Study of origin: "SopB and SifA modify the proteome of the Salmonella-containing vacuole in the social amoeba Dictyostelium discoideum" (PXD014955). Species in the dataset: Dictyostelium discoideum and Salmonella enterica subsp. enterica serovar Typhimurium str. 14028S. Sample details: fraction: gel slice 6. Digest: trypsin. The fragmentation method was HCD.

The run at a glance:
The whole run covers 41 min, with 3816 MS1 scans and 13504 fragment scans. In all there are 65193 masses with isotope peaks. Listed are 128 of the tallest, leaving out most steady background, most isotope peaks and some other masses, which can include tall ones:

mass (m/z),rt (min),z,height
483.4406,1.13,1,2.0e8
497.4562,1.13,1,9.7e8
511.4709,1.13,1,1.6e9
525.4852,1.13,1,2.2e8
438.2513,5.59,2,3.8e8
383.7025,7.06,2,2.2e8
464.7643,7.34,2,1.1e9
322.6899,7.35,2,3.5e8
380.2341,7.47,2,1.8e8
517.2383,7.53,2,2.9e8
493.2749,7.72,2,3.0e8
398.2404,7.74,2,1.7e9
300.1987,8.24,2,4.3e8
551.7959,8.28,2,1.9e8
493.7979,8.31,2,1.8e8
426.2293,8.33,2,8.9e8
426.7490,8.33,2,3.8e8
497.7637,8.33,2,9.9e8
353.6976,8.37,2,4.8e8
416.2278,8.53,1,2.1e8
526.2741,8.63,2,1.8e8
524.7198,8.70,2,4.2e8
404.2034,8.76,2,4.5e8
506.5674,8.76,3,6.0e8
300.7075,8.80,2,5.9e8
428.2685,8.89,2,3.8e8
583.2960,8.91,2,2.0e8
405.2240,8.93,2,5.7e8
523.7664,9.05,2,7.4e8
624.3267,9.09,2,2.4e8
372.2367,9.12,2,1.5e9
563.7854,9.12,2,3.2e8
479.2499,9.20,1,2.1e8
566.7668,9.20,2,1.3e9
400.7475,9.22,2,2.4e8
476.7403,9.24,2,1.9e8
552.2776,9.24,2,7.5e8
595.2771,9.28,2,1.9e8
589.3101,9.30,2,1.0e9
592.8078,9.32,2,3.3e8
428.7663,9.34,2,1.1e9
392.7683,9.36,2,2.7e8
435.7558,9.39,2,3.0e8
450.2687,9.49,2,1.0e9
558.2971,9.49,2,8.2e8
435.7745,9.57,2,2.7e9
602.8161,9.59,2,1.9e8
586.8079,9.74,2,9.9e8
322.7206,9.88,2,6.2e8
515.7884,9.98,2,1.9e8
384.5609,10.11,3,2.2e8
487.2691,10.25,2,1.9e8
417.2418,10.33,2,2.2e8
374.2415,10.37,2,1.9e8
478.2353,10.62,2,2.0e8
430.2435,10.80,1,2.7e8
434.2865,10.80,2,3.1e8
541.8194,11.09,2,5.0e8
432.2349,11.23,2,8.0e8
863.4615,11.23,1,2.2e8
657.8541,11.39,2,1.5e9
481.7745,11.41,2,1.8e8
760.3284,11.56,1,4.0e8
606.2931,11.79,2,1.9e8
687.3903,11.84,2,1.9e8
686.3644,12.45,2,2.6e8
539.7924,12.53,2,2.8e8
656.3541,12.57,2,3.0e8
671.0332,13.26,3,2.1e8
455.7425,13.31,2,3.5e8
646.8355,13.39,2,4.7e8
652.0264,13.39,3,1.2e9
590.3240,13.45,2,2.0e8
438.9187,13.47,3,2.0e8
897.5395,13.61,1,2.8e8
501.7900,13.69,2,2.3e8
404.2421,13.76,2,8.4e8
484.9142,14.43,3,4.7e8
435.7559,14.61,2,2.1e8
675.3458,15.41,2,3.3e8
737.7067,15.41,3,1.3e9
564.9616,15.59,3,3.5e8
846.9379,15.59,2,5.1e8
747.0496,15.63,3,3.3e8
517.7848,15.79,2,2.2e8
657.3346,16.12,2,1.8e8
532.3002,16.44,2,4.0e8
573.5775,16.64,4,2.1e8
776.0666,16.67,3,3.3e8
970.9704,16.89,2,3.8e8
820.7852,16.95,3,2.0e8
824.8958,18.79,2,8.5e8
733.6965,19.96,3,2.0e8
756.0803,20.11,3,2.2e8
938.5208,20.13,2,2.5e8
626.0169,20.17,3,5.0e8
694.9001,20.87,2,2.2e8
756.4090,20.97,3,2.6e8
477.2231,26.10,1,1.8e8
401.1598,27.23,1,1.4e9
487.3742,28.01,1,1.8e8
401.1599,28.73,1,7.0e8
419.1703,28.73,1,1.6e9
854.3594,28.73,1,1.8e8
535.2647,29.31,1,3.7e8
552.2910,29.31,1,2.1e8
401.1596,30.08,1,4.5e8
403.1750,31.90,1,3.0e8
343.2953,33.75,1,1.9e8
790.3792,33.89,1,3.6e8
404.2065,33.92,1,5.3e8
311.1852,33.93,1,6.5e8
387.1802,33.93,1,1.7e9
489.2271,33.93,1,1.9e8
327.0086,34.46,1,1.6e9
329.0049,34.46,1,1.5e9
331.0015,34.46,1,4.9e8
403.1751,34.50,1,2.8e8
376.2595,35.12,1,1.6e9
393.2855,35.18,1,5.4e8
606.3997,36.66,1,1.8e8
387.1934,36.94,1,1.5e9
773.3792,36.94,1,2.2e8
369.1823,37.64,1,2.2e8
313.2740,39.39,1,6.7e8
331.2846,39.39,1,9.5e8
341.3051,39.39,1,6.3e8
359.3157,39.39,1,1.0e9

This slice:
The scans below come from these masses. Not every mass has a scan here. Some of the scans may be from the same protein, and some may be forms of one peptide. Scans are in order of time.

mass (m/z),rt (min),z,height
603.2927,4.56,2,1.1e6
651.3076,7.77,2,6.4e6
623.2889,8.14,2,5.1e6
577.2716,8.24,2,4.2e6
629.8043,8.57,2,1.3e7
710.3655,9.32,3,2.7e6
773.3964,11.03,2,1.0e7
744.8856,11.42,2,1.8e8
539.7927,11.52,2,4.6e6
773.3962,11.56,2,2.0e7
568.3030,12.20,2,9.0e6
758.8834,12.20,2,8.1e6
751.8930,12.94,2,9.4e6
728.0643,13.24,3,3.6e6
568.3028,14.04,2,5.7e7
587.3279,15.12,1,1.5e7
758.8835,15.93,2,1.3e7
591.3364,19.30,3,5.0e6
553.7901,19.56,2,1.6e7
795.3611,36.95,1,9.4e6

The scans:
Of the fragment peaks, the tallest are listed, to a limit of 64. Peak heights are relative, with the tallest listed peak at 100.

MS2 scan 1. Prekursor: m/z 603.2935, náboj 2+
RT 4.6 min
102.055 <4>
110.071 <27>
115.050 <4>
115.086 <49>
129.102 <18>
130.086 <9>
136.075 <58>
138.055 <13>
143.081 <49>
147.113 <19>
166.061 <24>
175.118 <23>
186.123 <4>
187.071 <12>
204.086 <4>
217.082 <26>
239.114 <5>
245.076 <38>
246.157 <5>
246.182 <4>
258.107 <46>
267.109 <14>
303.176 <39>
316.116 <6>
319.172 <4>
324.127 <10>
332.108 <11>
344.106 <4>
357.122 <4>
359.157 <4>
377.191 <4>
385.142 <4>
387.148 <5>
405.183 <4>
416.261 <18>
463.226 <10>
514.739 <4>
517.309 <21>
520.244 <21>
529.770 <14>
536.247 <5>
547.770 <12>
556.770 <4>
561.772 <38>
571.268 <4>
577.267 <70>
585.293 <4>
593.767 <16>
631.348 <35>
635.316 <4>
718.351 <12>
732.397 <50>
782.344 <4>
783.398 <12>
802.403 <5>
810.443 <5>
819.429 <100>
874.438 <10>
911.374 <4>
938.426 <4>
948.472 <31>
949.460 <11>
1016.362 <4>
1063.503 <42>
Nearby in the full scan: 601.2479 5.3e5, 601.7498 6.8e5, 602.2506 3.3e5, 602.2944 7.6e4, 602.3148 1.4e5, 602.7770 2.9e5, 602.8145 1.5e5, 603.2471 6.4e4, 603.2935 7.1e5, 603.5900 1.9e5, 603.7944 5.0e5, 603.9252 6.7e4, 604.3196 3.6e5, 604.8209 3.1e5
Leading candidate: AADESTNTIGAR
Certainty: almost certain, 99%
Source protein: Fructose-bisphosphate aldolase (fba, Q86A67)
Interpreted peaks: 102.06 = imm(E); 115.09 = a2; 143.08 = b2; 175.12 = y1; 187.07 = internal AD; 217.08 = internal ES; 245.08 = internal DE; 246.16 = y2; 258.11 = b3; 303.18 = y3; 332.11 = internal DES; 359.16 = a4; 387.15 = b4; 416.26 = y4; 517.31 = y5; 631.35 = y6; 732.40 = y7; 802.40 = y8-NH3; 819.43 = y8; 948.47 = y9; 1063.50 = y10

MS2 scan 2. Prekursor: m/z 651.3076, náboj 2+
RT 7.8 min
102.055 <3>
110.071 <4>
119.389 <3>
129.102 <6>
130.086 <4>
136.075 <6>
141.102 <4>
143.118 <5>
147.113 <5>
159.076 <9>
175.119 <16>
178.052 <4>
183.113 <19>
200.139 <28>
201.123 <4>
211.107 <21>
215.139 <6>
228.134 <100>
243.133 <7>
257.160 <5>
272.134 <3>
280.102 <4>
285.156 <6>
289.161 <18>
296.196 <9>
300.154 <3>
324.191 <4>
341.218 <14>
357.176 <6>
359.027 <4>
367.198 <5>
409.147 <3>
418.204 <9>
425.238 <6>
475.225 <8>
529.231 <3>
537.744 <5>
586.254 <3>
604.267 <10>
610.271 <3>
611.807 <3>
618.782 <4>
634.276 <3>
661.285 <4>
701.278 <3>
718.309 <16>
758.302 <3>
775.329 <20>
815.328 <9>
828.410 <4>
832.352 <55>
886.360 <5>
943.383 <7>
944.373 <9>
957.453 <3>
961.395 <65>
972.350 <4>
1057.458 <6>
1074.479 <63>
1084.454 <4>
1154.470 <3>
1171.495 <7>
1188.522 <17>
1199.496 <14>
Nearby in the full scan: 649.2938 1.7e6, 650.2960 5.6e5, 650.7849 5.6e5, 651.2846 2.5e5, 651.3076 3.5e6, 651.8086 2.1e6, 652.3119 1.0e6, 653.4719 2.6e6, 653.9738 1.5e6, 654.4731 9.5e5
Leading candidate: INLENNEE[+57.0215]NR
Certainty: less likely, 35%
Other contenders: INLENNE[+57.0215]ENR (less likely, 35%); none of these (less likely, 30%)
The doubt is over which residue is modified.
Source protein: Fructose-bisphosphate aldolase (fba, Q86A67), if the peptide is right
Interpreted peaks under the best match: 102.06 = imm(E); 175.12 = y1; 200.14 = a2; 211.11 = b2-NH3; 215.14 = internal LE-CO; 228.13 = b2; 243.13 = internal LE; 272.13 = y2-NH3; 289.16 = y2; 324.19 = b3-NH3; 341.22 = b3; 357.18 = internal NLE; 475.23 = y3; 529.23 = y8-NH3²⁺; 537.74 = y8²⁺; 586.25 = y4-H2O; 604.27 = y4; 701.28 = y5-NH3; 718.31 = y5; 815.33 = y6-NH3; 832.35 = y6; 943.38 = y7-H2O; 944.37 = y7-NH3; 961.40 = y7; 1057.46 = y8-NH3; 1074.48 = y8; 1171.50 = y9-NH3; 1188.52 = y9

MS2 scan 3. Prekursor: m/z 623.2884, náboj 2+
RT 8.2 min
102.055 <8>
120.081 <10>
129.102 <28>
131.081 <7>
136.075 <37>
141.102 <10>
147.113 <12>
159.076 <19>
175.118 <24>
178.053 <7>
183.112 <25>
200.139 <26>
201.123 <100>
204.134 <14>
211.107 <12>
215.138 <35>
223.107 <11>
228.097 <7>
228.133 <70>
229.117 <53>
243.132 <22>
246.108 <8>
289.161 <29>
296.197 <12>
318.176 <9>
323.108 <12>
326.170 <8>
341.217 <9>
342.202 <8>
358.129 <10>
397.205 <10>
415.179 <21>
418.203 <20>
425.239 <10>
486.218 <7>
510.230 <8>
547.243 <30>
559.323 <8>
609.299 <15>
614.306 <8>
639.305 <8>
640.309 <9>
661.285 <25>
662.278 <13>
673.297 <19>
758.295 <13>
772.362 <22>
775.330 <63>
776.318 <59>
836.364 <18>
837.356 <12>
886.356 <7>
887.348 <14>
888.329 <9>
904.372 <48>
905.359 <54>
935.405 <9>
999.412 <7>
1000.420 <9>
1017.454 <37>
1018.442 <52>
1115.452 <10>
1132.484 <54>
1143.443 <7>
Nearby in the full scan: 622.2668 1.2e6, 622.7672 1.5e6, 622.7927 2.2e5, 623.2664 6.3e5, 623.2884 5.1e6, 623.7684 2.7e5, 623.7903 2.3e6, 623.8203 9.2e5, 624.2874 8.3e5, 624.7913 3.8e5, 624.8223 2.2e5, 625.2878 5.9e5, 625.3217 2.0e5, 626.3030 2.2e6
Leading candidate: INLENN[+0.9840]EENR
Certainty: less likely, 35%
Other contenders: INLEN[+0.9840]NEENR (less likely, 30%); IN[+0.9840]LENNEENR (less likely, 25%)
The doubt is over which residue is modified.
Source protein: Fructose-bisphosphate aldolase (fba, Q86A67)
Interpreted peaks under the best match: 102.06 = imm(E); 175.12 = y1; 200.14 = a2; 211.11 = b2-NH3; 228.13 = b2; 289.16 = y2; 341.22 = b3; 418.20 = y3; 547.24 = y4; 662.28 = y5; 776.32 = y6; 887.35 = y7-H2O; 888.33 = y7-NH3; 905.36 = y7; 1018.44 = y8; 1115.45 = y9-NH3; 1132.48 = y9

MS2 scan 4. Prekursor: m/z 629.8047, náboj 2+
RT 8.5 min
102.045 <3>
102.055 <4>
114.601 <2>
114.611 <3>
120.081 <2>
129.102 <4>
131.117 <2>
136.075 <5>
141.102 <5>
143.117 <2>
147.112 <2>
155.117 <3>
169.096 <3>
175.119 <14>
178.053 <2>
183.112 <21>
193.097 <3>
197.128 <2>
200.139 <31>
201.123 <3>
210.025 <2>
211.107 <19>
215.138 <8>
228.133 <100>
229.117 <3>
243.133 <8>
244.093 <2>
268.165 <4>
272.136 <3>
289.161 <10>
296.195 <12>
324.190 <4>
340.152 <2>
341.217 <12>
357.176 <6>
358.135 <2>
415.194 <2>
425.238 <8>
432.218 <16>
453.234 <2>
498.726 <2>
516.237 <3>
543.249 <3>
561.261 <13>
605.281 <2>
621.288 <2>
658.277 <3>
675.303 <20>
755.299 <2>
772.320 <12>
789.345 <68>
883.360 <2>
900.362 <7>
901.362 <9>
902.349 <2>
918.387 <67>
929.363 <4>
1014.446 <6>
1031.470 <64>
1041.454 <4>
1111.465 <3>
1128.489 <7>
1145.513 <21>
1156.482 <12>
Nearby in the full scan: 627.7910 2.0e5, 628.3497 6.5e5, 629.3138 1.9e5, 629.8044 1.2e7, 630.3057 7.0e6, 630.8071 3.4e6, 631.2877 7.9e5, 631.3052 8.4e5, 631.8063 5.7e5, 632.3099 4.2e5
Leading candidate: INLENNEE[+14.0157]NR
Certainty: highly likely, 90%
Source protein: Fructose-bisphosphate aldolase (fba, Q86A67)
Interpreted peaks: 102.06 = imm(E); 175.12 = y1; 200.14 = a2; 211.11 = b2-NH3; 215.14 = internal LE-CO; 228.13 = b2; 243.13 = internal LE; 244.09 = internal EN; 272.14 = y2-NH3; 289.16 = y2; 324.19 = b3-NH3; 341.22 = b3; 357.18 = internal NLE; 358.14 = internal ENN; 415.19 = y3-NH3; 432.22 = y3; 453.23 = b4-NH3; 516.24 = y8²⁺; 543.25 = y4-H2O; 561.26 = y4; 621.29 = precursor-NH3²⁺; 658.28 = y5-NH3; 675.30 = y5; 772.32 = y6-NH3; 789.35 = y6; 901.36 = y7-NH3; 918.39 = y7; 1014.45 = y8-NH3; 1031.47 = y8; 1128.49 = y9-NH3; 1145.51 = y9

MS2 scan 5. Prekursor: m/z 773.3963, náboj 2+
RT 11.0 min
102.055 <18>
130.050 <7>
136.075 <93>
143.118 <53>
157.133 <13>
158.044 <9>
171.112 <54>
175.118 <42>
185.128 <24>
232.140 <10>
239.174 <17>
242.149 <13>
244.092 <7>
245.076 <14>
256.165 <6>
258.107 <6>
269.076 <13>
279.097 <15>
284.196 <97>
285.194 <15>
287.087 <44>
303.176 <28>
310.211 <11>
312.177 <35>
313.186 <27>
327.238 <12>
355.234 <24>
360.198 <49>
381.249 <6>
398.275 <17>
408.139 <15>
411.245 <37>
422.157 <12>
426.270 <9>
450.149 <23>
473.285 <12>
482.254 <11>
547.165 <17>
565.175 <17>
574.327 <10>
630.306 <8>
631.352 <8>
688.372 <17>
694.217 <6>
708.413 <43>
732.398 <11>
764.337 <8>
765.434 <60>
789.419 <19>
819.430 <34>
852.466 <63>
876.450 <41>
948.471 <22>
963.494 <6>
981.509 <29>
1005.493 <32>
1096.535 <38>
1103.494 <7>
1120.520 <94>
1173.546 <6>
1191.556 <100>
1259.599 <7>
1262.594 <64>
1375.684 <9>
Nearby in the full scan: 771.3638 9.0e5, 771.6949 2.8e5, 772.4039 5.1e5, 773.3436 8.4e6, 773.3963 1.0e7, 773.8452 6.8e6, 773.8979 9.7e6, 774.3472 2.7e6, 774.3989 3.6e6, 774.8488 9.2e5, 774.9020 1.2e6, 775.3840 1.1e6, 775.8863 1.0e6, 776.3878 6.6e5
Leading candidate: none found

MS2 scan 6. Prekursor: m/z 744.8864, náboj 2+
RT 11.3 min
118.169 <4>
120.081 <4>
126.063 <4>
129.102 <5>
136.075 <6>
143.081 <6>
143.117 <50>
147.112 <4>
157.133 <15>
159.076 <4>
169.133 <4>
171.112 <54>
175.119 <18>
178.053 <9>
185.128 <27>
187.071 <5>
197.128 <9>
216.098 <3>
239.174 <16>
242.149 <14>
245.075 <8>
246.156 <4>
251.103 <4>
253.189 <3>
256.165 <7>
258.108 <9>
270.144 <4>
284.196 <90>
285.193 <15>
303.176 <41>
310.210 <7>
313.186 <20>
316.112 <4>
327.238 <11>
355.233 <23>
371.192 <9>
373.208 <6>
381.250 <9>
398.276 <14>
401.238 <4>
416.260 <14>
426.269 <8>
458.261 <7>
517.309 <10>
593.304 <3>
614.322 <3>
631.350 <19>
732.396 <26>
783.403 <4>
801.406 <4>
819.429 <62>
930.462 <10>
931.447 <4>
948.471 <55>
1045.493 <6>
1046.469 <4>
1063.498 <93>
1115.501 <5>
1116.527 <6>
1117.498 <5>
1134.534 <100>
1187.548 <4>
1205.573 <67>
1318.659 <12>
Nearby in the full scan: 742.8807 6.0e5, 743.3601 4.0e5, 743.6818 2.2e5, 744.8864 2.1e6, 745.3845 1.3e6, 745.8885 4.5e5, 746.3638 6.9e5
Compared with scan 1, the neutral mass is about 283.19 Da heavier. Recurring here: scan 1's y3, y4, y5, y6, y7, y8, y9 and y10. Moved by the same mass: that scan's b2 to 426.27 (b5 here).
Leading candidate: GILAADESTNTIGAR
Certainty: almost certain, 99%
Source protein: Fructose-bisphosphate aldolase (fba, Q86A67)
Interpreted peaks: 143.08 = internal AA; 143.12 = a2; 157.13 = internal LA-CO; 159.08 = internal AD-CO; 171.11 = b2; 175.12 = y1; 185.13 = internal LA; 187.07 = internal AD; 216.10 = internal TN; 242.15 = internal IGA; 245.08 = internal DE; 246.16 = y2; 256.17 = internal LAA; 258.11 = internal AAD; 284.20 = b3; 303.18 = y3; 316.11 = internal ADE; 327.24 = a4; 355.23 = b4; 371.19 = internal LAAD; 398.28 = a5; 416.26 = y4; 426.27 = b5; 517.31 = y5; 614.32 = y6-NH3; 631.35 = y6; 732.40 = y7; 819.43 = y8; 930.46 = y9-H2O; 931.45 = y9-NH3; 948.47 = y9; 1045.49 = y10-H2O; 1046.47 = y10-NH3; 1063.50 = y10; 1116.53 = y11-H2O; 1117.50 = y11-NH3; 1134.53 = y11; 1205.57 = y12; 1318.66 = y13

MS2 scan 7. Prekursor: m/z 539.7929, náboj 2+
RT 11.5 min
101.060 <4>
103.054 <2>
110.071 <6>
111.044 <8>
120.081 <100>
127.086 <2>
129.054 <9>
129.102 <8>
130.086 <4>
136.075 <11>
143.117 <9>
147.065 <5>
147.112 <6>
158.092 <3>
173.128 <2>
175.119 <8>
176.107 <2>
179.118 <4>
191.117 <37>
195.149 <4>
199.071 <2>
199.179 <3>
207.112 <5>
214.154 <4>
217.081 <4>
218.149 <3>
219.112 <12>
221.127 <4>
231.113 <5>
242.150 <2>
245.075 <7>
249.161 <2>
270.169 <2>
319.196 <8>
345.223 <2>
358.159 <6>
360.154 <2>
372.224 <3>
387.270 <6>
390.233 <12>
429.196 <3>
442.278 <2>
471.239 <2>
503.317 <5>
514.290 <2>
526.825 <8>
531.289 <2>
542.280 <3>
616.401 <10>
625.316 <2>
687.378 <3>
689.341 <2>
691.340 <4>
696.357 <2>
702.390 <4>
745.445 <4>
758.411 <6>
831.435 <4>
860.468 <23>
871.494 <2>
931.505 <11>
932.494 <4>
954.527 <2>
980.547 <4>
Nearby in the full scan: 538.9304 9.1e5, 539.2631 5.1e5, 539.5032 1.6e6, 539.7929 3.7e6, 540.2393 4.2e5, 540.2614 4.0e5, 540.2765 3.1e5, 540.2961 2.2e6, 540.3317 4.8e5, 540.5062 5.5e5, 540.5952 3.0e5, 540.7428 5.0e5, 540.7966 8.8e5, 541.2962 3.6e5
Leading candidate: FADELIATAK
Certainty: almost certain, 99%
Source protein: Fructose-bisphosphate aldolase (fba, Q86A67)
Interpreted peaks: 120.08 = imm(F); 129.10 = y1-H2O; 130.09 = y1-NH3; 147.11 = y1; 191.12 = a2; 217.08 = internal DE-CO; 218.15 = y2; 219.11 = b2; 245.08 = internal DE; 319.20 = y3; 358.16 = internal DEL; 372.22 = y4-H2O; 390.23 = y4; 429.20 = internal ADEL; 503.32 = y5; 616.40 = y6; 745.45 = y7; 860.47 = y8; 931.51 = y9

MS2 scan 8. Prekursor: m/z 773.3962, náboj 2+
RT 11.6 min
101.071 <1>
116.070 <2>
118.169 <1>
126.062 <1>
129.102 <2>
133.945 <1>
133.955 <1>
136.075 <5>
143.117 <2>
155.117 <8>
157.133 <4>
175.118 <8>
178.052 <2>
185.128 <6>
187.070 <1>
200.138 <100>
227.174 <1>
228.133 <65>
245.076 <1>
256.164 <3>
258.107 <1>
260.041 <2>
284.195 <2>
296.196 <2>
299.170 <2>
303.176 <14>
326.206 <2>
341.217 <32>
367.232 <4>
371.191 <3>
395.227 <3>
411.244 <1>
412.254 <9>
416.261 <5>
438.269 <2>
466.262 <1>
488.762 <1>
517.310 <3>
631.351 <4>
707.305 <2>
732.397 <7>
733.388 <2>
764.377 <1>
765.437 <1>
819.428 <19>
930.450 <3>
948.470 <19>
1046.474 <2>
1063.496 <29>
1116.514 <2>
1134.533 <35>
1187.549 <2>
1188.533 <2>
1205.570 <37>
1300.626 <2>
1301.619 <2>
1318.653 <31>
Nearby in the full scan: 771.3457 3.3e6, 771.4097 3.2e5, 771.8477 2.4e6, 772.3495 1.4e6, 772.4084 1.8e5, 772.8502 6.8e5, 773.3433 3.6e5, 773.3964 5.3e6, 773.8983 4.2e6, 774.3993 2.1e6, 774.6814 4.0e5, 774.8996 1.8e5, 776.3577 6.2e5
Relative to scan 6, this peptide measures about 57.02 Da heavier. Shared peaks include that scan's y6, y7, y8, y9, y10, y11, y12 and y13. Moved by the same mass: that scan's b2 to 228.13, b3 to 341.22, b4 to 412.25.
Leading candidate: [+57.0215]-GILAADESTNTIGAR
Certainty: about even, 60%
Other contenders: none of these (about even, 40%)
Source protein: Fructose-bisphosphate aldolase (fba, Q86A67), if the peptide is right
Interpreted peaks: 157.13 = internal LA-CO; 175.12 = y1; 185.13 = internal LA; 187.07 = internal AD; 200.14 = a2; 227.17 = internal IL; 228.13 = b2; 245.08 = internal DE; 256.16 = internal LAA; 258.11 = internal AAD; 303.18 = y3; 341.22 = b3; 371.19 = internal LAAD; 412.25 = b4; 416.26 = y4; 517.31 = y5; 631.35 = y6; 732.40 = y7; 819.43 = y8; 948.47 = y9; 1046.47 = y10-NH3; 1063.50 = y10; 1116.51 = y11-H2O; 1134.53 = y11; 1187.55 = y12-H2O; 1205.57 = y12; 1300.63 = b13; 1301.62 = y13-NH3; 1318.65 = y13

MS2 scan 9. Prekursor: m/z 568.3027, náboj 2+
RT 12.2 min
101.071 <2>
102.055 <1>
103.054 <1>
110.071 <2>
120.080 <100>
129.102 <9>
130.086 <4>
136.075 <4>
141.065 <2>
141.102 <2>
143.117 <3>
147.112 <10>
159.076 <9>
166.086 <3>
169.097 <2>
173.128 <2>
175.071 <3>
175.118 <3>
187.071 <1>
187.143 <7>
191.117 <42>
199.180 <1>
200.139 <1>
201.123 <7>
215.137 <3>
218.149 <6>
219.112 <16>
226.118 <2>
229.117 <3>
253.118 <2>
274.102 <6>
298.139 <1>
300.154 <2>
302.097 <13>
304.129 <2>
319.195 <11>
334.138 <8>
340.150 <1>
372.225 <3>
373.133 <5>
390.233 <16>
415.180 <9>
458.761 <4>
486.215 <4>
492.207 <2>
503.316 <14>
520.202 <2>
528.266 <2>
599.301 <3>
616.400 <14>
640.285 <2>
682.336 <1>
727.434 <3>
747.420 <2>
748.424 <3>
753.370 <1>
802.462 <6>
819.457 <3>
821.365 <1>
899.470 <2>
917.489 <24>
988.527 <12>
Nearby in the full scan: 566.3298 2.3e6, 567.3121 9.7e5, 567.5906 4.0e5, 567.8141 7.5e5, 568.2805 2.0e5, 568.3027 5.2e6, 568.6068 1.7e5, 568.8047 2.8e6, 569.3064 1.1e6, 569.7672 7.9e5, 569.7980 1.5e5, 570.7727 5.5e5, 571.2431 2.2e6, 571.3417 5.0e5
Relative to scan 7, this peptide measures about 57.02 Da heavier. The peaks in common include that scan's b2, y1, y2, y3, y4, y5 and y6. Shifted by that mass: that scan's y7 to 802.46, y8 to 917.49, y9 to 988.53.
Leading candidate: FADE[+57.0215]LIATAK
Certainty: highly likely, 90%
Source protein: Fructose-bisphosphate aldolase (fba, Q86A67)
Interpreted peaks: 120.08 = imm(F); 129.10 = y1-H2O; 130.09 = y1-NH3; 147.11 = y1; 159.08 = internal AD-CO; 187.07 = internal AD; 191.12 = a2; 200.14 = y2-H2O; 201.12 = y2-NH3; 218.15 = y2; 219.11 = b2; 274.10 = internal DE[+57.0215]-CO; 300.15 = internal E[+57.0215]L; 302.10 = internal DE[+57.0215]; 319.20 = y3; 334.14 = b3; 372.23 = y4-H2O; 373.13 = internal ADE[+57.0215]; 390.23 = y4; 415.18 = internal DE[+57.0215]L; 486.22 = internal ADE[+57.0215]L; 492.21 = a4; 503.32 = y5; 520.20 = b4; 528.27 = internal DE[+57.0215]LI; 616.40 = y6; 802.46 = y7; 899.47 = y8-H2O; 917.49 = y8; 988.53 = y9

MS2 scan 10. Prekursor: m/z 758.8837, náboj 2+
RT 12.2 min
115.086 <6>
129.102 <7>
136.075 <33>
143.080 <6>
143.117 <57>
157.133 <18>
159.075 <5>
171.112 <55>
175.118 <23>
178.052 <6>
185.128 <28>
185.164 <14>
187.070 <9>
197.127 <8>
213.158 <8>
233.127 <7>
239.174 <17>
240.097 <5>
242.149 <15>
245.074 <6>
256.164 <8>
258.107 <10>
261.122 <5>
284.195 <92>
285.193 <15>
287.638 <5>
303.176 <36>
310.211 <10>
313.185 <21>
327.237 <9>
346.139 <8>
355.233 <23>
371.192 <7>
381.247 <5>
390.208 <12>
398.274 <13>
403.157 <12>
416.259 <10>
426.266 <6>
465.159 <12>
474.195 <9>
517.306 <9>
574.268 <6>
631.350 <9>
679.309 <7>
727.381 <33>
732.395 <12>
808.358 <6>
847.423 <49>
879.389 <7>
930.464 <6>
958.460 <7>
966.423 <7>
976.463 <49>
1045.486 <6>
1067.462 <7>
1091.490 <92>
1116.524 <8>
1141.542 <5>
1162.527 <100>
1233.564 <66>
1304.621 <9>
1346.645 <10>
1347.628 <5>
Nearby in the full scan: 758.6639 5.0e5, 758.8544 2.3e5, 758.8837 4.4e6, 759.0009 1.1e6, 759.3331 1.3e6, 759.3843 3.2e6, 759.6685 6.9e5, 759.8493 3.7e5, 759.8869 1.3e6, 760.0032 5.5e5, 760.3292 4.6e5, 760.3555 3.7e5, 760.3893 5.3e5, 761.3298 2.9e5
Relative to scan 6, the neutral mass is about 27.99 Da heavier. Shared peaks include scan 6's b4, b5, y1, y3, y4, y5, y6 and y7. Shifted by that mass: that scan's y8 to 847.42, y9 to 976.46, y10 to 1091.49, y11 to 1162.53, y12 to 1233.56.
Leading candidate: GILAADES[+27.9949]TNTIGAR
Certainty: highly likely, 90%
Source protein: Fructose-bisphosphate aldolase (fba, Q86A67)
Interpreted peaks: 115.09 = internal AA-CO; 143.08 = internal AA; 143.12 = a2; 157.13 = internal LA-CO; 159.08 = internal AD-CO; 171.11 = b2; 175.12 = y1; 185.13 = internal LA; 187.07 = internal AD; 242.15 = internal IGA; 245.07 = internal DE; 256.16 = internal LAA; 258.11 = internal AAD; 284.20 = b3; 303.18 = y3; 327.24 = a4; 355.23 = b4; 371.19 = internal LAAD; 398.27 = a5; 416.26 = y4; 426.27 = b5; 517.31 = y5; 631.35 = y6; 732.40 = y7; 847.42 = y8; 958.46 = y9-H2O; 976.46 = y9; 1091.49 = y10; 1162.53 = y11; 1233.56 = y12; 1346.65 = y13

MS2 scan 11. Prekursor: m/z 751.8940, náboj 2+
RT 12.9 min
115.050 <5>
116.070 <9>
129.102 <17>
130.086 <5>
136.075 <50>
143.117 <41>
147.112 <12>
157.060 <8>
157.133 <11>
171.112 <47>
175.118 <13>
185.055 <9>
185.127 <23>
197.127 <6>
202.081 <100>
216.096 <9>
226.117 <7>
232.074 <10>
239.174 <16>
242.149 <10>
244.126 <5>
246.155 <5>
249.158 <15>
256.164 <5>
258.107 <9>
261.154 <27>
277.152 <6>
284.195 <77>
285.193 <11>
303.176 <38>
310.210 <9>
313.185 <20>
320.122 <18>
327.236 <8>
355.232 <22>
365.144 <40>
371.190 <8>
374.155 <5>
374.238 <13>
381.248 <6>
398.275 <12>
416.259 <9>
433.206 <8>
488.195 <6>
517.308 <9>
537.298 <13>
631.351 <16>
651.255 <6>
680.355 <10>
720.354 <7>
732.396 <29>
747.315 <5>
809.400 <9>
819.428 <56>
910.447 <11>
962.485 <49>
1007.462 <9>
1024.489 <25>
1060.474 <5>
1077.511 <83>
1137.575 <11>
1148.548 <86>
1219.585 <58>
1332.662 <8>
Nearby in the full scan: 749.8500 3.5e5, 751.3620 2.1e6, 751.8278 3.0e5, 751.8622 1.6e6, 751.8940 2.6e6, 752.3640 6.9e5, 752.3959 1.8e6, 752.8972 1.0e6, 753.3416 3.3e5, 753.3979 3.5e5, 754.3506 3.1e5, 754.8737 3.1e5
Compared with scan 6, this peptide measures about 14.02 Da heavier. Shared peaks include scan 6's y1, y2, y3, y4, y5, y6, y7 and y8. Shifted by that mass: scan 6's y9 to 962.49, y10 to 1077.51, y11 to 1148.55, y12 to 1219.59, y13 to 1332.66.
Leading candidate: GILAADE[+14.0157]STNTIGAR
Certainty: highly likely, 90%
Source protein: Fructose-bisphosphate aldolase (fba, Q86A67)
Interpreted peaks: 143.12 = a2; 157.13 = internal LA-CO; 171.11 = b2; 175.12 = y1; 185.13 = internal LA; 216.10 = internal TN; 242.15 = internal IGA; 246.16 = y2; 256.16 = internal LAA; 258.11 = internal AAD; 284.20 = b3; 303.18 = y3; 327.24 = a4; 355.23 = b4; 371.19 = internal LAAD; 416.26 = y4; 517.31 = y5; 631.35 = y6; 732.40 = y7; 819.43 = y8; 962.49 = y9; 1077.51 = y10; 1148.55 = y11; 1219.59 = y12; 1332.66 = y13

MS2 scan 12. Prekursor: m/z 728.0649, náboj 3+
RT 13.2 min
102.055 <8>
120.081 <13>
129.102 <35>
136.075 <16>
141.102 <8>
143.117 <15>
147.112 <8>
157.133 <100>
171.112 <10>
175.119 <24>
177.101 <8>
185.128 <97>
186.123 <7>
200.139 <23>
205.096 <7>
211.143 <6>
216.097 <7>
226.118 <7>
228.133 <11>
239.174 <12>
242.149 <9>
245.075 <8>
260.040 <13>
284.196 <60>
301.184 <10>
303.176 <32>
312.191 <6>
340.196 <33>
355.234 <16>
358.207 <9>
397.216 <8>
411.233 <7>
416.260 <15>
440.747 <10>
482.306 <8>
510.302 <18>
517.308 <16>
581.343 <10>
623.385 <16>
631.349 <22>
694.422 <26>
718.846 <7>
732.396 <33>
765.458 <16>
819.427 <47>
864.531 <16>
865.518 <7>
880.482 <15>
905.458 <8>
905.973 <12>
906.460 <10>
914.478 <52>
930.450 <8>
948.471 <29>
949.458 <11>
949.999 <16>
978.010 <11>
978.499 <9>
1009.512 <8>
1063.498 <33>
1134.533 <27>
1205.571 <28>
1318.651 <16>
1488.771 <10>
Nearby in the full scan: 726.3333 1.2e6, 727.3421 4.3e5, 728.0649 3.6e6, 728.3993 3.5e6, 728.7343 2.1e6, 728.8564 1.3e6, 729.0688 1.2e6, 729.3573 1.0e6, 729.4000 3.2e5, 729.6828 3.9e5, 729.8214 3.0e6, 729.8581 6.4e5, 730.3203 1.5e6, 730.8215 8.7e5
Against scan 6, the neutral mass is about 693.41 Da heavier. The peaks in common include scan 6's y6, y7, y8, y9, y10, y11, y12 and y13. Moved by the same mass: that scan's b2 to 864.53 (b9 here).
Leading candidate: AIVAPGK[+57.0215]GILAADESTNTIGAR
Certainty: more likely than not, 70%
Other contenders: none of these (less likely, 30%)
Source protein: Fructose-bisphosphate aldolase (fba, Q86A67), if the peptide is right
Interpreted peaks: 102.06 = imm(E); 143.12 = internal VA-CO; 157.13 = a2; 171.11 = internal VA; 175.12 = y1; 185.13 = b2; 216.10 = internal TN; 226.12 = internal APG; 242.15 = internal IGA; 245.08 = internal DE; 284.20 = b3; 303.18 = y3; 340.20 = internal PGK[+57.0215]; 355.23 = b4; 397.22 = internal PGK[+57.0215]G; 411.23 = internal APGK[+57.0215]; 416.26 = y4; 510.30 = internal PGK[+57.0215]GI; 517.31 = y5; 623.39 = internal PGK[+57.0215]GIL; 631.35 = y6; 694.42 = b7; 732.40 = y7; 819.43 = y8; 864.53 = b9; 905.97 = y18-NH3²⁺; 914.48 = y18²⁺; 948.47 = y9; 950.00 = y19²⁺; 1063.50 = y10; 1134.53 = y11; 1205.57 = y12; 1318.65 = y13; 1488.77 = y15

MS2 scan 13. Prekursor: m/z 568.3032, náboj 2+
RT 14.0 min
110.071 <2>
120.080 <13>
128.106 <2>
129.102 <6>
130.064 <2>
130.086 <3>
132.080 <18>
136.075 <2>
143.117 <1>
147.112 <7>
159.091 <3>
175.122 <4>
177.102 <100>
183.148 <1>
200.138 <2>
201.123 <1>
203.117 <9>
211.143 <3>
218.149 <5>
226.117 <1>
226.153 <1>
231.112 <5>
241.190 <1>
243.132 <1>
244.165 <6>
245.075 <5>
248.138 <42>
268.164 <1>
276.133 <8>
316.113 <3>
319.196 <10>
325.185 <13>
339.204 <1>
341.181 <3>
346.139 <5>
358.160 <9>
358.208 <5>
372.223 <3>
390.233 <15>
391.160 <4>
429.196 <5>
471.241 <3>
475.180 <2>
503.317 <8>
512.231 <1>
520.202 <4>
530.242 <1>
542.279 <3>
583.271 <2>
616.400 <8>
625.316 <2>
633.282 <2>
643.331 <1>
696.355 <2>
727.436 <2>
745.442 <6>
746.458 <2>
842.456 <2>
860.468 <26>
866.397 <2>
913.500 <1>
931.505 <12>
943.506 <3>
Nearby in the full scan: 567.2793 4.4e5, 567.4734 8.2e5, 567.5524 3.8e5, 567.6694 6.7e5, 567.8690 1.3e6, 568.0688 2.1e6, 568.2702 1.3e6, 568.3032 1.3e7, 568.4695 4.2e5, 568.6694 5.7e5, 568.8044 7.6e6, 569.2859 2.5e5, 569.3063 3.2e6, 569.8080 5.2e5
The same precursor as scan 9, but 2 min later. A modification may sit on another residue here, which would move the fragments between the two sites. Recurring here: that scan's b4, y1, y2, y3, y4, y5 and y6.
Leading candidate: [+57.0215]-FADELIATAK
Certainty: highly likely, 85%
Other contenders: none of these (less likely, 15%)
Source protein: Fructose-bisphosphate aldolase (fba, Q86A67)
Interpreted peaks: 120.08 = imm(F); 129.10 = y1-H2O; 130.09 = y1-NH3; 147.11 = y1; 177.10 = a1; 200.14 = y2-H2O; 201.12 = y2-NH3; 218.15 = y2; 243.13 = internal EL; 245.08 = internal DE; 248.14 = a2; 276.13 = b2; 316.11 = internal ADE; 319.20 = y3; 358.16 = internal DEL; 372.22 = y4-H2O; 390.23 = y4; 391.16 = b3; 429.20 = internal ADEL; 471.24 = internal DELI; 503.32 = y5; 520.20 = b4; 616.40 = y6; 633.28 = b5; 727.44 = y7-H2O; 745.44 = y7; 842.46 = y8-H2O; 860.47 = y8; 913.50 = y9-H2O; 931.51 = y9

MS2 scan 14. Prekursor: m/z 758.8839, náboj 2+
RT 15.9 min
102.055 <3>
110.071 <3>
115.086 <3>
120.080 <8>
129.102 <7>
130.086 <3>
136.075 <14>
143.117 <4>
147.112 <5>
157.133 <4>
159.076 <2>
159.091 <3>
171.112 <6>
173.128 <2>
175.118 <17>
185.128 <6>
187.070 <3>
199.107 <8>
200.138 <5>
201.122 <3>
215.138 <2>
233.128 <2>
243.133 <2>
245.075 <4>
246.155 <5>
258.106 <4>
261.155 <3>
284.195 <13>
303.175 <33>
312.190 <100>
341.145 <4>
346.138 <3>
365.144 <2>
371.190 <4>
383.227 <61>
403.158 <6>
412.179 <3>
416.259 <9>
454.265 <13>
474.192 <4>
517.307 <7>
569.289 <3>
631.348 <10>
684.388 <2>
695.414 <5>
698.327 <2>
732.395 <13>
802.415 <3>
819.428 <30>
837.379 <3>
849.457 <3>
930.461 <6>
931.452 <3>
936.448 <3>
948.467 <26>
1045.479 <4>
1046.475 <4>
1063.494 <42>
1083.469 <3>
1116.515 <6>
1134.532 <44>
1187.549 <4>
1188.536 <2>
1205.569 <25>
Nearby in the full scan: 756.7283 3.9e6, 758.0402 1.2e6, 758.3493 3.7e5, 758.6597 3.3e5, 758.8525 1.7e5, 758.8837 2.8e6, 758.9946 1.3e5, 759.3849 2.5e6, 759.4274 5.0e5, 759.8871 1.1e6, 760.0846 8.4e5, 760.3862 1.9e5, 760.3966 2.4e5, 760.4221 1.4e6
Same precursor as scan 10, but 4 min later. A modification may sit on another residue here, which would move the fragments between the two sites. The peaks in common include that scan's y1, y3, y4, y5, y6 and y7.
Leading candidate: [+27.9949]-GILAADESTNTIGAR
Certainty: highly likely, 90%
Source protein: Fructose-bisphosphate aldolase (fba, Q86A67)
Interpreted peaks: 102.06 = imm(E); 157.13 = internal LA-CO; 159.08 = internal AD-CO; 171.11 = a2; 175.12 = y1; 185.13 = internal LA; 187.07 = internal AD; 199.11 = b2; 215.14 = internal TI; 245.08 = internal DE; 246.16 = y2; 258.11 = internal AAD; 284.20 = a3; 303.18 = y3; 312.19 = b3; 371.19 = internal LAAD; 383.23 = b4; 416.26 = y4; 454.27 = b5; 517.31 = y5; 569.29 = b6; 631.35 = y6; 698.33 = b7; 732.40 = y7; 819.43 = y8; 930.46 = y9-H2O; 948.47 = y9; 1045.48 = y10-H2O; 1046.48 = y10-NH3; 1063.49 = y10; 1116.52 = y11-H2O; 1134.53 = y11; 1187.55 = y12-H2O; 1188.54 = y12-NH3; 1205.57 = y12

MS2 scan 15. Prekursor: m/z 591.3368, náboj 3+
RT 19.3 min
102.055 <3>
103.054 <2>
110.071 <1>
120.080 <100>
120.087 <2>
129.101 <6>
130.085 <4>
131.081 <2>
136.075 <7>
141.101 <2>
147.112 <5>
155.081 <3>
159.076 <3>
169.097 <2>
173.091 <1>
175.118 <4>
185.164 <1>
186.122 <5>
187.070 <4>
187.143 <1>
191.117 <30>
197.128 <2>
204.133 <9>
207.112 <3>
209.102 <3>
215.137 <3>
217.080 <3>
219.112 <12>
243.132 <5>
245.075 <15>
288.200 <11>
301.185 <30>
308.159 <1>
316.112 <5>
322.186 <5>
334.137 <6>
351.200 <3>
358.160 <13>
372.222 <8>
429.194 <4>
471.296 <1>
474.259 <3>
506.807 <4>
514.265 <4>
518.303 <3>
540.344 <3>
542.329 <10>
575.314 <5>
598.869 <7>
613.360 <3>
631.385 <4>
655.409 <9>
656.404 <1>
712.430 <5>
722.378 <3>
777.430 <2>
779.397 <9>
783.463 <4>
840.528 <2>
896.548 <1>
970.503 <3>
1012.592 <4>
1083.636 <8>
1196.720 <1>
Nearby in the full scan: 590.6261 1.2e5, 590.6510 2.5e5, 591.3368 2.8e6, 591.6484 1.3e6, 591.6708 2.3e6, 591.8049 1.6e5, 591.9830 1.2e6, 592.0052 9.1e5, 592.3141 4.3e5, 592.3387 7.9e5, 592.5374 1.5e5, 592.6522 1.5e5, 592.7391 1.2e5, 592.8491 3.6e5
Leading candidate: FADELIATAK[+57.0215]AIVAPGK
Certainty: about even, 45%
Other contenders: none of these (about even, 55%)
Source protein: Fructose-bisphosphate aldolase (fba, Q86A67), if the peptide is right
Interpreted peaks: 102.06 = imm(E); 120.08 = imm(F); 129.10 = y1-H2O; 130.09 = y1-NH3; 141.10 = internal AP-CO; 147.11 = y1; 155.08 = internal PG; 159.08 = internal AD-CO; 169.10 = internal AP; 173.09 = internal AT; 186.12 = y2-H2O; 187.07 = internal AD; 191.12 = a2; 204.13 = y2; 215.14 = internal EL-CO; 217.08 = internal DE-CO; 219.11 = b2; 243.13 = internal EL; 245.08 = internal DE; 301.19 = y3; 316.11 = internal ADE; 334.14 = b3; 358.16 = internal DEL; 372.22 = y4; 429.19 = internal ADEL; 471.30 = y5; 506.81 = y10²⁺; 542.33 = y11²⁺; 598.87 = y12²⁺; 655.41 = y7; 840.53 = y8; 1083.64 = y11; 1196.72 = y12

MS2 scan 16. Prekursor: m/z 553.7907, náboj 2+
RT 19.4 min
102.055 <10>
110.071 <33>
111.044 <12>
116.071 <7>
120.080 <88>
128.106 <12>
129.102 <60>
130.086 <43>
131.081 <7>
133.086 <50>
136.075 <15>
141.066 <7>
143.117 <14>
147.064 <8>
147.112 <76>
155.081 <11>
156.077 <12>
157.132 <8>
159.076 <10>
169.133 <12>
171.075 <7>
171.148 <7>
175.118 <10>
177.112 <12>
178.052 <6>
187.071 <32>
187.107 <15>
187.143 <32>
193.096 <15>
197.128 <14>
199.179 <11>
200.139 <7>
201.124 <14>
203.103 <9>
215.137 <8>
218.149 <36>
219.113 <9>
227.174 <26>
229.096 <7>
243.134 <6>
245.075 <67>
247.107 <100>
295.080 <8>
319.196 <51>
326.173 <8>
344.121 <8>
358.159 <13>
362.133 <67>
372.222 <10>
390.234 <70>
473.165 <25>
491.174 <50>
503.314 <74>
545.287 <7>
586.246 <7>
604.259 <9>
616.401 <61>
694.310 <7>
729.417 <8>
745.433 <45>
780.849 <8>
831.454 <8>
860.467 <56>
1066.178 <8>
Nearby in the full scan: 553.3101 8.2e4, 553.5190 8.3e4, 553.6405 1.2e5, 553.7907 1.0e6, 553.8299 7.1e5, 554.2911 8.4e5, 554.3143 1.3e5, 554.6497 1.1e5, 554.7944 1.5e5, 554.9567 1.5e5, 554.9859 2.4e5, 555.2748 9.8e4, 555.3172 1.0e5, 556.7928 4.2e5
Against scan 7, this peptide measures about 28.00 Da heavier. The peaks in common include scan 7's y1, y2, y3, y4, y5, y6 and y8. Moved by the same mass: that scan's b2 to 247.11.
Leading candidate: [+27.9949]-FADELIATAK
Certainty: highly likely, 90%
Source protein: Fructose-bisphosphate aldolase (fba, Q86A67)
Interpreted peaks: 102.06 = imm(E); 120.08 = imm(F); 129.10 = y1-H2O; 130.09 = y1-NH3; 147.11 = y1; 159.08 = internal AD-CO; 187.07 = internal AD; 199.18 = internal LI-CO; 200.14 = y2-H2O; 201.12 = y2-NH3; 215.14 = internal EL-CO; 218.15 = y2; 219.11 = a2; 227.17 = internal LI; 229.10 = b2-H2O; 243.13 = internal EL; 245.08 = internal DE; 247.11 = b2; 319.20 = y3; 344.12 = b3-H2O; 358.16 = internal DEL; 362.13 = b3; 372.22 = y4-H2O; 390.23 = y4; 473.17 = b4-H2O; 491.17 = b4; 503.31 = y5; 586.25 = b5-H2O; 604.26 = b5; 616.40 = y6; 860.47 = y8

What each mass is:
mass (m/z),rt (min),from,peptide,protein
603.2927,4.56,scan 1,AADESTNTIGAR,fba
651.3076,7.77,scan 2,INLENNEE[+57.0215]NR (only a guess),"fba, if the peptide is right"
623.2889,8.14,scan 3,INLENN[+0.9840]EENR (site uncertain),fba
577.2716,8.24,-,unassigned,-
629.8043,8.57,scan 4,INLENNEE[+14.0157]NR,fba
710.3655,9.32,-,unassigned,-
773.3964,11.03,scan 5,unassigned,-
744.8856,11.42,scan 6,GILAADESTNTIGAR,fba
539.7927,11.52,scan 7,FADELIATAK,fba
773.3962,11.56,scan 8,[+57.0215]-GILAADESTNTIGAR (uncertain),"fba, if the peptide is right"
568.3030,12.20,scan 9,FADE[+57.0215]LIATAK,fba
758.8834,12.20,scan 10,GILAADES[+27.9949]TNTIGAR,fba
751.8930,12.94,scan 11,GILAADE[+14.0157]STNTIGAR,fba
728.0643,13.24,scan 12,AIVAPGK[+57.0215]GILAADESTNTIGAR (uncertain),"fba, if the peptide is right"
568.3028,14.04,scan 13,[+57.0215]-FADELIATAK,fba
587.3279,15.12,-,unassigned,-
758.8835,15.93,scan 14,[+27.9949]-GILAADESTNTIGAR,fba
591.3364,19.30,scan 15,FADELIATAK[+57.0215]AIVAPGK (only a guess),"fba, if the peptide is right"
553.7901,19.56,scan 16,[+27.9949]-FADELIATAK,fba
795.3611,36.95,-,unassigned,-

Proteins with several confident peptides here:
- Scans 1, 3, 4, 6, 7, 9, 10, 11, 13, 14 and 16: 4 peptides of Fructose-bisphosphate aldolase (fba, Q86A67). These scans cover residues 5-14, 22-36 and 40-49 of its 357 residues. Scans 2, 8, 12 and 15 may belong here too.